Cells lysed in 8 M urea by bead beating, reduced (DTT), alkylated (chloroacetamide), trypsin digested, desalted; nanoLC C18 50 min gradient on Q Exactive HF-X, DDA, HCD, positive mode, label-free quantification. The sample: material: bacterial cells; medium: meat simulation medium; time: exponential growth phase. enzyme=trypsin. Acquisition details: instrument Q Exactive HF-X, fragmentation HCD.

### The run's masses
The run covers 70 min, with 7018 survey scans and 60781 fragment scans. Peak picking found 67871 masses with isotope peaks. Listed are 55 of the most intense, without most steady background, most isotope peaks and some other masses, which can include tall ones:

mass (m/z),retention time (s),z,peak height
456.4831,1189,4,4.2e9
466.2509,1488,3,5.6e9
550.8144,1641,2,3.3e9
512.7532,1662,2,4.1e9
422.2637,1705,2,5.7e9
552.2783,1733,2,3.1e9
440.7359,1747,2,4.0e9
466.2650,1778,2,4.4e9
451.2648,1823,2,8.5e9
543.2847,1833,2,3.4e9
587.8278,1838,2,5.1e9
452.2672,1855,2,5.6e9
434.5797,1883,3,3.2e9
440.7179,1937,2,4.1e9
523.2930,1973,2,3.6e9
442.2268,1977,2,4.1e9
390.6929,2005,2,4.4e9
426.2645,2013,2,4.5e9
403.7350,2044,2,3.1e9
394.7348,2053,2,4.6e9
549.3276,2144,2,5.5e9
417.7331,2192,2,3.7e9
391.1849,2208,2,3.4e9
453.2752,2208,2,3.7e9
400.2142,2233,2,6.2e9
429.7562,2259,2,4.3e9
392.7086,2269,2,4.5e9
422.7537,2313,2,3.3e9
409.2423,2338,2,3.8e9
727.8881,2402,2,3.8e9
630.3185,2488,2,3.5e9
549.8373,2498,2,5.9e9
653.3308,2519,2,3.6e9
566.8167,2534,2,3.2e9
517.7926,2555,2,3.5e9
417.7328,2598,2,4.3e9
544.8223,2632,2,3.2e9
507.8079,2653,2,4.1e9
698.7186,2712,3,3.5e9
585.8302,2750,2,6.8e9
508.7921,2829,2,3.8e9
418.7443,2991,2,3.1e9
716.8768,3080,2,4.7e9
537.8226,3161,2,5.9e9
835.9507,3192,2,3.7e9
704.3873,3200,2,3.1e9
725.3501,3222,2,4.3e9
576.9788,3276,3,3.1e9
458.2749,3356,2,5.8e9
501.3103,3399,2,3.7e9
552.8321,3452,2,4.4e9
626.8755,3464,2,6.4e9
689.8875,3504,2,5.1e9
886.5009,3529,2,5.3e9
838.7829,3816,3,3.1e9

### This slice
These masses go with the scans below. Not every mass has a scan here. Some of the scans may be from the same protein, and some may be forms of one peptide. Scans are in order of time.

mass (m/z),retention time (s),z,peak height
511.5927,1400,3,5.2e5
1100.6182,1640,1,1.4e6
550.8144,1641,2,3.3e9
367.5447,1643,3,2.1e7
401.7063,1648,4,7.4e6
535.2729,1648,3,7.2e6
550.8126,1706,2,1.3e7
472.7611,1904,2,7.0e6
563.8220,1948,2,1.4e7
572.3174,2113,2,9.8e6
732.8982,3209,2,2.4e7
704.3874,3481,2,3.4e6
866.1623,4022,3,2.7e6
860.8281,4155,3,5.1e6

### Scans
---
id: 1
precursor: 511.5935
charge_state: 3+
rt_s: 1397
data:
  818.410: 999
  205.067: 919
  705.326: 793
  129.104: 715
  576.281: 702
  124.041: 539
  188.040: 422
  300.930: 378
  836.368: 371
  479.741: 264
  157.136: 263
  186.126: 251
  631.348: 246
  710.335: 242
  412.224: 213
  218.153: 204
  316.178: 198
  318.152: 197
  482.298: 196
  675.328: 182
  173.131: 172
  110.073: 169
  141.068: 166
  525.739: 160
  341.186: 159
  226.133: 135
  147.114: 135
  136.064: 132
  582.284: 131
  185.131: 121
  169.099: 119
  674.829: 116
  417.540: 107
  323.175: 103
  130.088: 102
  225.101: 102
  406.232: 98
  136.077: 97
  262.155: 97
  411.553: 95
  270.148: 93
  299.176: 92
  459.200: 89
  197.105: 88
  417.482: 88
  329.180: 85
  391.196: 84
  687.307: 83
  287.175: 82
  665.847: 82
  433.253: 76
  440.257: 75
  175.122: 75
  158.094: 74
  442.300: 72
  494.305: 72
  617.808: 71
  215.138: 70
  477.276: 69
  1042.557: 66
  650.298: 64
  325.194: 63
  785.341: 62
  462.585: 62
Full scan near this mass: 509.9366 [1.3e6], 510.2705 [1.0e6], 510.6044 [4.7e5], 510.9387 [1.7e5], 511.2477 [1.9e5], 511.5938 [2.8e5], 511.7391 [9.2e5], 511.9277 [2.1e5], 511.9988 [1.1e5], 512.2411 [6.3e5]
Peaks accounted for: 147.11 (y1+); 218.15 (y2+); 785.34 (y7+); 525.74 (y9++); 582.28 (y10++); 617.81 (y11++); 674.83 (y12++); 710.34 (y13++); 185.13 (b2+); 299.18 (b3+); 129.10 (y1-H2O+); 130.09 (y1-NH3+); 157.14 (a2+); 110.07 (imm H); 675.33 (y12++ iso1)
Likeliest peptide: LANAIHQAHEDDAK
Estimated probability: 90%
From: Universal stress protein (KII88_02710, A0AB35FY81)

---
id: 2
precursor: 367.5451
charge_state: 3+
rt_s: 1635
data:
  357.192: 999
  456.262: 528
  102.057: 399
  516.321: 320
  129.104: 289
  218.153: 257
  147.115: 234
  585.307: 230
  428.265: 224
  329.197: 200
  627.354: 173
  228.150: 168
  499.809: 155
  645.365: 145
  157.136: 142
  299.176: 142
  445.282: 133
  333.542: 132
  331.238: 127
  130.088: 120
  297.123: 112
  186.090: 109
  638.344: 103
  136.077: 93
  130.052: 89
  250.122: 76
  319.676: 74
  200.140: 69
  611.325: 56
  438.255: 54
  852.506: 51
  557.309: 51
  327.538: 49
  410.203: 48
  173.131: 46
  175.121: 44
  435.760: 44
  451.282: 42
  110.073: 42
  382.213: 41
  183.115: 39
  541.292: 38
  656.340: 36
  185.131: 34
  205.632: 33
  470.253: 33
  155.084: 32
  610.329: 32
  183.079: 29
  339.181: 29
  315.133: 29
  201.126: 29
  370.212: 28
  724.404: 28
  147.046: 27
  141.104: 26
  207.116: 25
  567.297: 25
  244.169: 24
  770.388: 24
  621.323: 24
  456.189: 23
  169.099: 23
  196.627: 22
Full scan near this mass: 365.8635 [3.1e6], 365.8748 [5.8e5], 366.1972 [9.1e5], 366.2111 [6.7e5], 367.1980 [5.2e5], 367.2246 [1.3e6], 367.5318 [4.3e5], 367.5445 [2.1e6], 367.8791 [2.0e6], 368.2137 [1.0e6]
Peaks accounted for: 147.12 (y1+); 218.15 (y2+); 331.24 (y3+); 445.28 (y4+); 516.32 (y5+); 645.37 (y6+); 228.15 (b2+); 357.19 (b3+); 456.26 (b4+); 585.31 (b5+); 656.34 (b6+); 770.39 (b7+); 129.10 (y1-H2O+); 130.09 (y1-NH3+); 200.14 (y2-H2O+); 201.13 (y2-NH3+); 627.35 (y6-H2O+); 339.18 (b3-H2O+); 438.26 (b4-H2O+); 567.30 (b5-H2O+); 329.20 (a3+); 428.27 (a4+); 557.31 (a5+); 157.14 (int LA-CO); 185.13 (int LA); 186.09 (int AN); 297.12 (int EAN-H2O); 299.18 (int ANL); 315.13 (int EAN); 370.21 (int ANLA); 102.06 (imm E)
Likeliest peptide: RAEVEANLAK
Estimated probability: 99%
From: Universal stress protein (KII88_02710, A0AB35FY81)

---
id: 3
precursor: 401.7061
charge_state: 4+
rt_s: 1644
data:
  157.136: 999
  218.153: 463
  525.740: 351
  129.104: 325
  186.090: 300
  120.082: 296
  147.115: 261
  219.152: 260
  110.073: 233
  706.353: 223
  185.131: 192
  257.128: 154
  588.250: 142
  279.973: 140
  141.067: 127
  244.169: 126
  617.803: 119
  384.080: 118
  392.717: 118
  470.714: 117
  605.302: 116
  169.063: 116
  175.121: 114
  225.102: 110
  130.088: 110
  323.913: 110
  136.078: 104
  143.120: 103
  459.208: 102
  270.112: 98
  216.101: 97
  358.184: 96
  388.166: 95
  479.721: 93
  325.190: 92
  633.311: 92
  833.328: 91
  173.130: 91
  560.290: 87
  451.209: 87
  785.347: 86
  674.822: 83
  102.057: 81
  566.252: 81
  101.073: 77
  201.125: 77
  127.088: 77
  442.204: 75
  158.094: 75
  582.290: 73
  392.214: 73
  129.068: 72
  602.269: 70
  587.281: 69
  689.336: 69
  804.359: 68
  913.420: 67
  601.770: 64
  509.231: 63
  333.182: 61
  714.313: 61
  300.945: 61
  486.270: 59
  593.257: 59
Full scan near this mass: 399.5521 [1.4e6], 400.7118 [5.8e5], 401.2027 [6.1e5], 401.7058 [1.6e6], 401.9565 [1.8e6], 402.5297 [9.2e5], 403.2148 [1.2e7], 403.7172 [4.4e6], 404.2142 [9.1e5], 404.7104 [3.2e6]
Against scan 1, the neutral mass is about 71.04 Da heavier. Recurring here: scan 1's y1+, y2+, y7+, y9++, y11++ and y12++.
Peaks accounted for: 147.12 (y1+); 218.15 (y2+); 333.18 (y3+); 714.31 (y6+); 785.35 (y7+); 913.42 (y8+); 525.74 (y9++); 617.80 (y11++); 674.82 (y12++); 185.13 (b2+); 129.10 (y1-H2O+); 130.09 (y1-NH3+); 201.13 (y2-NH3+); 157.14 (a2+); 257.13 (int ANA); 101.07 (imm Q); 102.06 (imm E); 110.07 (imm H)
Likeliest peptide: ALANAIHQAHEDDAK
Estimated probability: 99%
From: Universal stress protein (KII88_02710, A0AB35FY81)

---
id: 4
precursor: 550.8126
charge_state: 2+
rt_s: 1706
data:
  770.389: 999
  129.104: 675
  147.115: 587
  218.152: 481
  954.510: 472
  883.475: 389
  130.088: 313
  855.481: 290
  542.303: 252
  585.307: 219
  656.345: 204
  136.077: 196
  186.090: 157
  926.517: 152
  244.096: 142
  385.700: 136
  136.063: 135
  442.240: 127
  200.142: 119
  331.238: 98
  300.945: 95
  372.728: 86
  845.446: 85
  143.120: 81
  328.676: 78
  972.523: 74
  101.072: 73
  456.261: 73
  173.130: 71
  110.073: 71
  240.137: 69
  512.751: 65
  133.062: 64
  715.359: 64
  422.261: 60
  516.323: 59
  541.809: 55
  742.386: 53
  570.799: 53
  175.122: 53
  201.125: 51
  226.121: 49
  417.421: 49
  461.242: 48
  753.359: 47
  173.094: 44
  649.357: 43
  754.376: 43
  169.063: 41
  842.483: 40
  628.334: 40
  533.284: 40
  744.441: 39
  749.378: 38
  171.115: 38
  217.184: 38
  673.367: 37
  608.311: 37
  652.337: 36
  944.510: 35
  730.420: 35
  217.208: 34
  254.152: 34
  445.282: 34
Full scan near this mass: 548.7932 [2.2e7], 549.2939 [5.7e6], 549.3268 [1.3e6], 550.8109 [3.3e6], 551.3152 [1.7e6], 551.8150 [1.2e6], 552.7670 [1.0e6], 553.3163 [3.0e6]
The same neutral mass as scan 2, in a different charge state. Recurring here: that scan's b5+, b6+, b7+, y1+, y2+, y3+, y4+ and y5+.
Peaks accounted for: 147.12 (y1+); 218.15 (y2+); 331.24 (y3+); 445.28 (y4+); 516.32 (y5+); 744.44 (y7+); 944.51 (y9+); 456.26 (b4+); 585.31 (b5+); 656.35 (b6+); 328.68 (b6++); 770.39 (b7+); 385.70 (b7++); 883.48 (b8+); 442.24 (b8++); 954.51 (b9+); 129.10 (y1-H2O+); 130.09 (y1-NH3+); 200.14 (y2-H2O+); 201.13 (y2-NH3+); 628.33 (y6-NH3+); 753.36 (b7-NH3+); 855.48 (a8+); 926.52 (a9+); 541.81 (p-H2O++); 542.30 (p-NH3++); 186.09 (int AN)
Likeliest peptide: RAEVEANLAK
Estimated probability: 99%
From: Universal stress protein (KII88_02710, A0AB35FY81)

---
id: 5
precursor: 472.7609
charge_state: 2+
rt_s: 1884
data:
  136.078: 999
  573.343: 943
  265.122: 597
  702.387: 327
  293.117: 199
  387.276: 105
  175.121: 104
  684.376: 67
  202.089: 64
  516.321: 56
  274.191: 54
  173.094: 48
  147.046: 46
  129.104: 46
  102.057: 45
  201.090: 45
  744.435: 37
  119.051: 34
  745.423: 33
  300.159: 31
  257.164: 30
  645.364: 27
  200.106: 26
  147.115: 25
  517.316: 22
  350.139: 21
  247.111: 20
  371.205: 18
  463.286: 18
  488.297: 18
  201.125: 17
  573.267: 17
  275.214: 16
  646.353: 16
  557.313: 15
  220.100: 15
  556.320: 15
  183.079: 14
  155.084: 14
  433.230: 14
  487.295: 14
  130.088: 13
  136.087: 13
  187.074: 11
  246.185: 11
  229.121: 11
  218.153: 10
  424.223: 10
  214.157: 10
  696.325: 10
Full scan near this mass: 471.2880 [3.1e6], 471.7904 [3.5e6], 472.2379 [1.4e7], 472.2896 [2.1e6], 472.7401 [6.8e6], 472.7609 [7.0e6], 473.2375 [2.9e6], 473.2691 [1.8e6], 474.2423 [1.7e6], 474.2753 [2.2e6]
Compared with scan 4, the neutral mass is about 156.10 Da lighter. Recurring here: scan 4's y1+, y2+, y5+ and y7+. Moved by the same mass: scan 4's b4+ to 300.16 (b3+ here).
Peaks accounted for: 147.12 (y1+); 218.15 (y2+); 516.32 (y5+); 645.36 (y6+); 744.44 (y7+); 201.09 (b2+); 300.16 (b3+); 129.10 (y1-H2O+); 130.09 (y1-NH3+); 201.13 (y2-NH3+); 183.08 (b2-H2O+); 173.09 (a2+); 102.06 (imm E)
Likeliest peptide: AEVEANLAK
Estimated probability: 90%
From: Universal stress protein (KII88_02710, A0AB35FY81)

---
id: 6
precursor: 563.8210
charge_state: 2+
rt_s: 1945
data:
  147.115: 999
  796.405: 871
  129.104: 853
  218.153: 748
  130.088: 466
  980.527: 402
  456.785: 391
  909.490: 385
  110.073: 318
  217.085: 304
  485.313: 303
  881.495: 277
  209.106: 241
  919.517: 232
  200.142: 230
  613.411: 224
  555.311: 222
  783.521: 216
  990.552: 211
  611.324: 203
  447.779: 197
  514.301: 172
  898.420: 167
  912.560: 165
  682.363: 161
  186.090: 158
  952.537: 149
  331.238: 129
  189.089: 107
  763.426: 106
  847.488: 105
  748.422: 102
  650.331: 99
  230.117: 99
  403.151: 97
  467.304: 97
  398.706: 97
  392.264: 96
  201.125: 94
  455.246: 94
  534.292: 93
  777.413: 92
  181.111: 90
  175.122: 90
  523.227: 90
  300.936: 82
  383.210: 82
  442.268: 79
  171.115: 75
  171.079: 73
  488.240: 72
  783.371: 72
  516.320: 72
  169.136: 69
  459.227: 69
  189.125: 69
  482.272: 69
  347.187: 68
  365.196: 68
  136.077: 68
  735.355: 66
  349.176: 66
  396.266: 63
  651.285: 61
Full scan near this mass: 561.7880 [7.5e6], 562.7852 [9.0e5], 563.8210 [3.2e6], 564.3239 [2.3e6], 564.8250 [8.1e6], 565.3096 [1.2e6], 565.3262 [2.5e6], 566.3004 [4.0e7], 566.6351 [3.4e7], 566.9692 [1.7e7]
Relative to scan 2, the neutral mass is about 26.01 Da heavier. Recurring here: scan 2's y1+, y2+, y3+ and y5+. Moved by the same mass: scan 2's b3+ to 383.21, b5+ to 611.32, b6+ to 682.36, b7+ to 796.41.
Peaks accounted for: 147.12 (y1+); 218.15 (y2+); 331.24 (y3+); 516.32 (y5+); 383.21 (b3+); 611.32 (b5+); 682.36 (b6+); 796.41 (b7+); 398.71 (b7++); 909.49 (b8+); 455.25 (b8++); 980.53 (b9+); 129.10 (y1-H2O+); 130.09 (y1-NH3+); 200.14 (y2-H2O+); 201.13 (y2-NH3+); 365.20 (b3-H2O+); 881.50 (a8+); 952.54 (a9+); 555.31 (p-NH3++); 186.09 (int AN)
Likeliest peptide: (+26.02)-RAEVEANLAK
Estimated probability: 75%
Lower-ranked matches: something unlisted - 25%
From: Universal stress protein (KII88_02710, A0AB35FY81), if the peptide is right

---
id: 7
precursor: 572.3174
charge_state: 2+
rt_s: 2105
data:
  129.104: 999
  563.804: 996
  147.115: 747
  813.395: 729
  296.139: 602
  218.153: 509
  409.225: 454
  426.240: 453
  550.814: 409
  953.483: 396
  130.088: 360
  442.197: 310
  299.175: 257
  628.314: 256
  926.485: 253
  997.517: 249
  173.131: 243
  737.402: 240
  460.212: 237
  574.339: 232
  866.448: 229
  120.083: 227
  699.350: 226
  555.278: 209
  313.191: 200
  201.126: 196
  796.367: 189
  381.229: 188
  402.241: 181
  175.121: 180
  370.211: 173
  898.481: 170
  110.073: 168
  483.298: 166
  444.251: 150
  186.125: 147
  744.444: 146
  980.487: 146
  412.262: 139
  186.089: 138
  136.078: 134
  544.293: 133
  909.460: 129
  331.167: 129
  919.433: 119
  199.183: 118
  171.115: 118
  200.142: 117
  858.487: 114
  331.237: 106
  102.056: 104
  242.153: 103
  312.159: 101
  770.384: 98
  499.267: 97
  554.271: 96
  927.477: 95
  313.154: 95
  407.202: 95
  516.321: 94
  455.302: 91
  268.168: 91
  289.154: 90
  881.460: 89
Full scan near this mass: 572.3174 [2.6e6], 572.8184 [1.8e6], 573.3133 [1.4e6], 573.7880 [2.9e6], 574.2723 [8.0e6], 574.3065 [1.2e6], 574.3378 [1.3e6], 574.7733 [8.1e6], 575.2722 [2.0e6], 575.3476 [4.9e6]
Against scan 2, the neutral mass is about 43.01 Da heavier. Recurring here: that scan's y1+, y2+, y3+ and y5+. Moved by the same mass: scan 2's b4+ to 499.27, b5+ to 628.31, b6+ to 699.35, b7+ to 813.40.
Peaks accounted for: 147.12 (y1+); 218.15 (y2+); 331.24 (y3+); 516.32 (y5+); 744.44 (y7+); 499.27 (b4+); 628.31 (b5+); 699.35 (b6+); 813.40 (b7+); 407.20 (b7++); 926.49 (b8+); 997.52 (b9+); 129.10 (y1-H2O+); 130.09 (y1-NH3+); 200.14 (y2-H2O+); 201.13 (y2-NH3+); 796.37 (b7-NH3+); 909.46 (b8-NH3+); 980.49 (b9-NH3+); 898.48 (a8+); 563.80 (p-NH3++); 299.18 (int ANL); 370.21 (int ANLA); 102.06 (imm E)
Likeliest peptide: (+43.01)-RAEVEANLAK
Estimated probability: 75%
Lower-ranked matches: something unlisted - 25%
From: Universal stress protein (KII88_02710, A0AB35FY81), if the peptide is right

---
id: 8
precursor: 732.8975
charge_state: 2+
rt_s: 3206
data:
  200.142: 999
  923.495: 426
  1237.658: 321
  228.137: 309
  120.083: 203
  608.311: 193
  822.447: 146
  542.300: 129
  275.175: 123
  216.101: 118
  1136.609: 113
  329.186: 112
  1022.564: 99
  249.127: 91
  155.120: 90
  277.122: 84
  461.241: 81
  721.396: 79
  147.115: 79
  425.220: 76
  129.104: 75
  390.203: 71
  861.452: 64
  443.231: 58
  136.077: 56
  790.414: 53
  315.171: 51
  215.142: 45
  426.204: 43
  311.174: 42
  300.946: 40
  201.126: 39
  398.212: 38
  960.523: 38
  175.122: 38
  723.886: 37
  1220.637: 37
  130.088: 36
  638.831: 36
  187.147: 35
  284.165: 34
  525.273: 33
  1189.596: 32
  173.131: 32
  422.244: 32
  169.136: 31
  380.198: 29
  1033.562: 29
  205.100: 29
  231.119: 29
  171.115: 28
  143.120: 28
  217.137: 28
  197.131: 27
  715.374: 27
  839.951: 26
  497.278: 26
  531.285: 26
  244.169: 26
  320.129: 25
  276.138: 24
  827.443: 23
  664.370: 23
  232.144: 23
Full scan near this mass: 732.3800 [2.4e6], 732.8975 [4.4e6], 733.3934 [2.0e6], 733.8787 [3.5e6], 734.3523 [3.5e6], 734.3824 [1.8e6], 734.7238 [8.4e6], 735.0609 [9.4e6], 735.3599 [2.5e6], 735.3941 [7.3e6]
Peaks accounted for: 147.12 (y1+); 275.18 (y3+); 390.20 (y4+); 461.24 (y5+); 608.31 (y6+); 721.40 (y7+); 822.45 (y8+); 923.50 (y9+); 1022.56 (y10+); 1136.61 (y11+); 1237.66 (y12+); 228.14 (b2+); 329.19 (b3+); 443.23 (b4+); 542.30 (b5+); 129.10 (y1-H2O+); 130.09 (y1-NH3+); 201.13 (y2-NH3+); 1220.64 (y12-NH3+); 311.17 (b3-H2O+); 425.22 (b4-H2O+); 426.20 (b4-NH3+); 525.27 (b5-NH3+); 200.14 (a2+); 723.89 (p-H2O++); 187.15 (int IT-CO); 197.13 (int IT-H2O); 215.14 (int IT); 216.10 (int TN); 315.17 (int TNV); 120.08 (imm F)
Likeliest peptide: (+57.02)-GITNVTTIFADGAK
Estimated probability: 60%
Lower-ranked matches: something unlisted - 40%
From: Universal stress protein (KII88_02710, A0AB35FY81), if the peptide is right

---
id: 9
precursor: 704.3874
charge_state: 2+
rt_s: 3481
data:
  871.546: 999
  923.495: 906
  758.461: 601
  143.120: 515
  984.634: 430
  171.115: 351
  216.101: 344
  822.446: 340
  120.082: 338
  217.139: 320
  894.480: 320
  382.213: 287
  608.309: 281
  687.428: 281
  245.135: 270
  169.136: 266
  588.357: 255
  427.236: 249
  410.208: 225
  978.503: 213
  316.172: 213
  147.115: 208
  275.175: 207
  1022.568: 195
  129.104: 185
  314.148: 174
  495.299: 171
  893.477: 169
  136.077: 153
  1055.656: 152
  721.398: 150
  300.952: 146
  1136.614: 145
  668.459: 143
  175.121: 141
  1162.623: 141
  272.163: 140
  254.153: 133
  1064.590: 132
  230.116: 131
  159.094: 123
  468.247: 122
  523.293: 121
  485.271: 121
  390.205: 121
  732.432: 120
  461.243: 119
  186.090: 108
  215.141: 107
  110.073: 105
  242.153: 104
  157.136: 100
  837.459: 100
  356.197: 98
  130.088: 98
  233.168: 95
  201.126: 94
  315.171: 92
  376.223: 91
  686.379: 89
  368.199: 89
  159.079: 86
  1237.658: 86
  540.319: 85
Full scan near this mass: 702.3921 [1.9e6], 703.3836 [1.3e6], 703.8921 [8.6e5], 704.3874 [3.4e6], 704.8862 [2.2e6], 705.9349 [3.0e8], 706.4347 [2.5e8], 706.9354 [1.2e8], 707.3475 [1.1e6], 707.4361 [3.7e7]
Peaks accounted for: 147.12 (y1+); 275.18 (y3+); 390.21 (y4+); 461.24 (y5+); 608.31 (y6+); 721.40 (y7+); 822.45 (y8+); 923.50 (y9+); 1022.57 (y10+); 1136.61 (y11+); 1237.66 (y12+); 171.12 (b2+); 272.16 (b3+); 485.27 (b5+); 129.10 (y1-H2O+); 130.09 (y1-NH3+); 201.13 (y2-NH3+); 254.15 (b3-H2O+); 368.20 (b4-H2O+); 468.25 (b5-NH3+); 143.12 (a2+); 315.17 (int TNV); 120.08 (imm F)
Likeliest peptide: GITNVTTIFADGAK
Estimated probability: 99%
From: Universal stress protein (KII88_02710, A0AB35FY81)

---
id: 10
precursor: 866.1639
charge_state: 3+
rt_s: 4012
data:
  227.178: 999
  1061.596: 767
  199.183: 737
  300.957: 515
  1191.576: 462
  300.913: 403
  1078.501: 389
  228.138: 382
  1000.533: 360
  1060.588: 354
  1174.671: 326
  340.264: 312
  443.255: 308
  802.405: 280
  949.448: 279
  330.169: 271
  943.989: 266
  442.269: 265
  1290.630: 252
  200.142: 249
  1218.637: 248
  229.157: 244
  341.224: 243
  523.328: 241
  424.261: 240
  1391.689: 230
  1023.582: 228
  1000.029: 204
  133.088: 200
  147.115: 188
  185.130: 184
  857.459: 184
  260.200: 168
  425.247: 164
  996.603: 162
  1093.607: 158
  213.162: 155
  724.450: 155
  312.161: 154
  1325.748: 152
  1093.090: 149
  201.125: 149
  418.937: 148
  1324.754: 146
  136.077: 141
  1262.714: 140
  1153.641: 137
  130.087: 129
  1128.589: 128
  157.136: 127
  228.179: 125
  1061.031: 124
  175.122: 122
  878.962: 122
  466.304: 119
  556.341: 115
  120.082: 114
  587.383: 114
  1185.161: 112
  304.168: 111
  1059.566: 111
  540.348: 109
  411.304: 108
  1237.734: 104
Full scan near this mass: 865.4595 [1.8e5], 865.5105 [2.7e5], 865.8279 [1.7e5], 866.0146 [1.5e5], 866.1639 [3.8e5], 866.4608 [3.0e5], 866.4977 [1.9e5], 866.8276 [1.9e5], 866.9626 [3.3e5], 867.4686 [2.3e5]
Peaks accounted for: 147.12 (y1+); 260.20 (y2+); 587.38 (y5+); 724.45 (y6+); 1023.58 (y9+); 1237.73 (y11+); 1324.75 (y12+); 878.96 (y16++); 1000.03 (y18++); 1093.09 (y20++); 1128.59 (y21++); 1185.16 (y22++); 227.18 (b2+); 340.26 (b3+); 411.30 (b4+); 1061.60 (b20++); 130.09 (y1-NH3+); 199.18 (a2+); 312.16 (int TID-H2O); 330.17 (int TID); 1000.53 (y18++ iso1); 1325.75 (y12+ iso1)
Likeliest peptide: LIIASVLEM(+15.99)GDLSTIDALHLDVIK isolated at M+1
Estimated probability: 99%
From: Universal stress protein (KII88_02710, A0AB35FY81)

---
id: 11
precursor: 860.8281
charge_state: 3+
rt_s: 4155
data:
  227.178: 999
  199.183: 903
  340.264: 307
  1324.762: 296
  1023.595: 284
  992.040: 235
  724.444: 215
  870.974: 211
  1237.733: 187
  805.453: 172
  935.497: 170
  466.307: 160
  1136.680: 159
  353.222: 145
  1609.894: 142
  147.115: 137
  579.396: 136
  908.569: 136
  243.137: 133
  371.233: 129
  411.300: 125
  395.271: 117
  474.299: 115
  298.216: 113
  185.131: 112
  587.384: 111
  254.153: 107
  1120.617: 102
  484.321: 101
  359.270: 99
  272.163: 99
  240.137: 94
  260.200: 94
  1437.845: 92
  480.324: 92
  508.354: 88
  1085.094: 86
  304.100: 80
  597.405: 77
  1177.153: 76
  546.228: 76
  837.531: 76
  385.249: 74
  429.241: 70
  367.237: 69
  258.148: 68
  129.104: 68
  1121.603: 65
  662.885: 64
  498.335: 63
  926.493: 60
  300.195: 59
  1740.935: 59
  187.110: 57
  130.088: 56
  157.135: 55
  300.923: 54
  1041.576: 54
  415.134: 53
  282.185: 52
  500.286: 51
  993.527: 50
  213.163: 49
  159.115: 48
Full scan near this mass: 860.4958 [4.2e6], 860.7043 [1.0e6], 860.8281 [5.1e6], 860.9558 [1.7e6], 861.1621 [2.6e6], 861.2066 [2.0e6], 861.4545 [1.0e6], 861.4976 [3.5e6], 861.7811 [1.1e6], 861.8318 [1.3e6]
Peaks accounted for: 147.12 (y1+); 260.20 (y2+); 359.27 (y3+); 474.30 (y4+); 587.38 (y5+); 724.44 (y6+); 837.53 (y7+); 908.57 (y8+); 1023.60 (y9+); 1136.68 (y10+); 1237.73 (y11+); 1324.76 (y12+); 662.89 (y12++); 1437.85 (y13+); 1609.89 (y15+); 805.45 (y15++); 1740.94 (y16+); 870.97 (y16++); 935.50 (y17++); 992.04 (y18++); 1041.58 (y19++); 1085.09 (y20++); 1120.62 (y21++); 1177.15 (y22++); 227.18 (b2+); 340.26 (b3+); 411.30 (b4+); 498.34 (b5+); 597.41 (b6+); 129.10 (y1-H2O+); 130.09 (y1-NH3+); 926.49 (y17-H2O++); 480.32 (b5-H2O+); 579.40 (b6-H2O+); 199.18 (a2+); 157.14 (int IA-CO); 159.12 (int SV-CO); 185.13 (int IA); 187.11 (int SV); 213.16 (int VL); 240.14 (int ASV-H2O); 243.14 (int LE); 254.15 (int IAS-H2O); 258.15 (int ASV); 272.16 (int IAS); 282.19 (int SVL-H2O); 298.22 (int IIA); 300.20 (int SVL); 304.10 (int MGD); 371.23 (int IASV); 385.25 (int IIAS); 429.24 (int SVLE)
Likeliest peptide: LIIASVLEMGDLSTIDALHLDVIK isolated at M+1
Estimated probability: 99%
From: Universal stress protein (KII88_02710, A0AB35FY81)

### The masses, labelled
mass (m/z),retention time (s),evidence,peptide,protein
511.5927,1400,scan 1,LANAIHQAHEDDAK,Universal stress protein (A0AB35FY81)
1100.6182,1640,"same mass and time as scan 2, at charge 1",RAEVEANLAK,Universal stress protein (A0AB35FY81)
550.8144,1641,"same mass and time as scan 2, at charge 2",RAEVEANLAK,Universal stress protein (A0AB35FY81)
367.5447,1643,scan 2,RAEVEANLAK,Universal stress protein (A0AB35FY81)
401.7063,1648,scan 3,ALANAIHQAHEDDAK,Universal stress protein (A0AB35FY81)
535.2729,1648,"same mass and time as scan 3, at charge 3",ALANAIHQAHEDDAK,Universal stress protein (A0AB35FY81)
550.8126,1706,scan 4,RAEVEANLAK,Universal stress protein (A0AB35FY81)
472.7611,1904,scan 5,AEVEANLAK,Universal stress protein (A0AB35FY81)
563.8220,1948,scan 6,(+26.02)-RAEVEANLAK (uncertain),"Universal stress protein (A0AB35FY81), if the peptide is right"
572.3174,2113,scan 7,(+43.01)-RAEVEANLAK (uncertain),"Universal stress protein (A0AB35FY81), if the peptide is right"
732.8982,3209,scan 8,(+57.02)-GITNVTTIFADGAK (uncertain),"Universal stress protein (A0AB35FY81), if the peptide is right"
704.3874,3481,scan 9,GITNVTTIFADGAK,Universal stress protein (A0AB35FY81)
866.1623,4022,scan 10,LIIASVLEM(+15.99)GDLSTIDALHLDVIK isolated at M+1,Universal stress protein (A0AB35FY81)
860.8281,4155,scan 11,LIIASVLEMGDLSTIDALHLDVIK isolated at M+1,Universal stress protein (A0AB35FY81)

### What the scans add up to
- Scans 1, 2, 3, 4, 5, 9, 10 and 11: 6 peptides of Universal stress protein (KII88_02710, A0AB35FY81). These scans cover residues 29-67, 70-79 and 88-101 of its 155 residues. Scans 6, 7 and 8 may belong here too.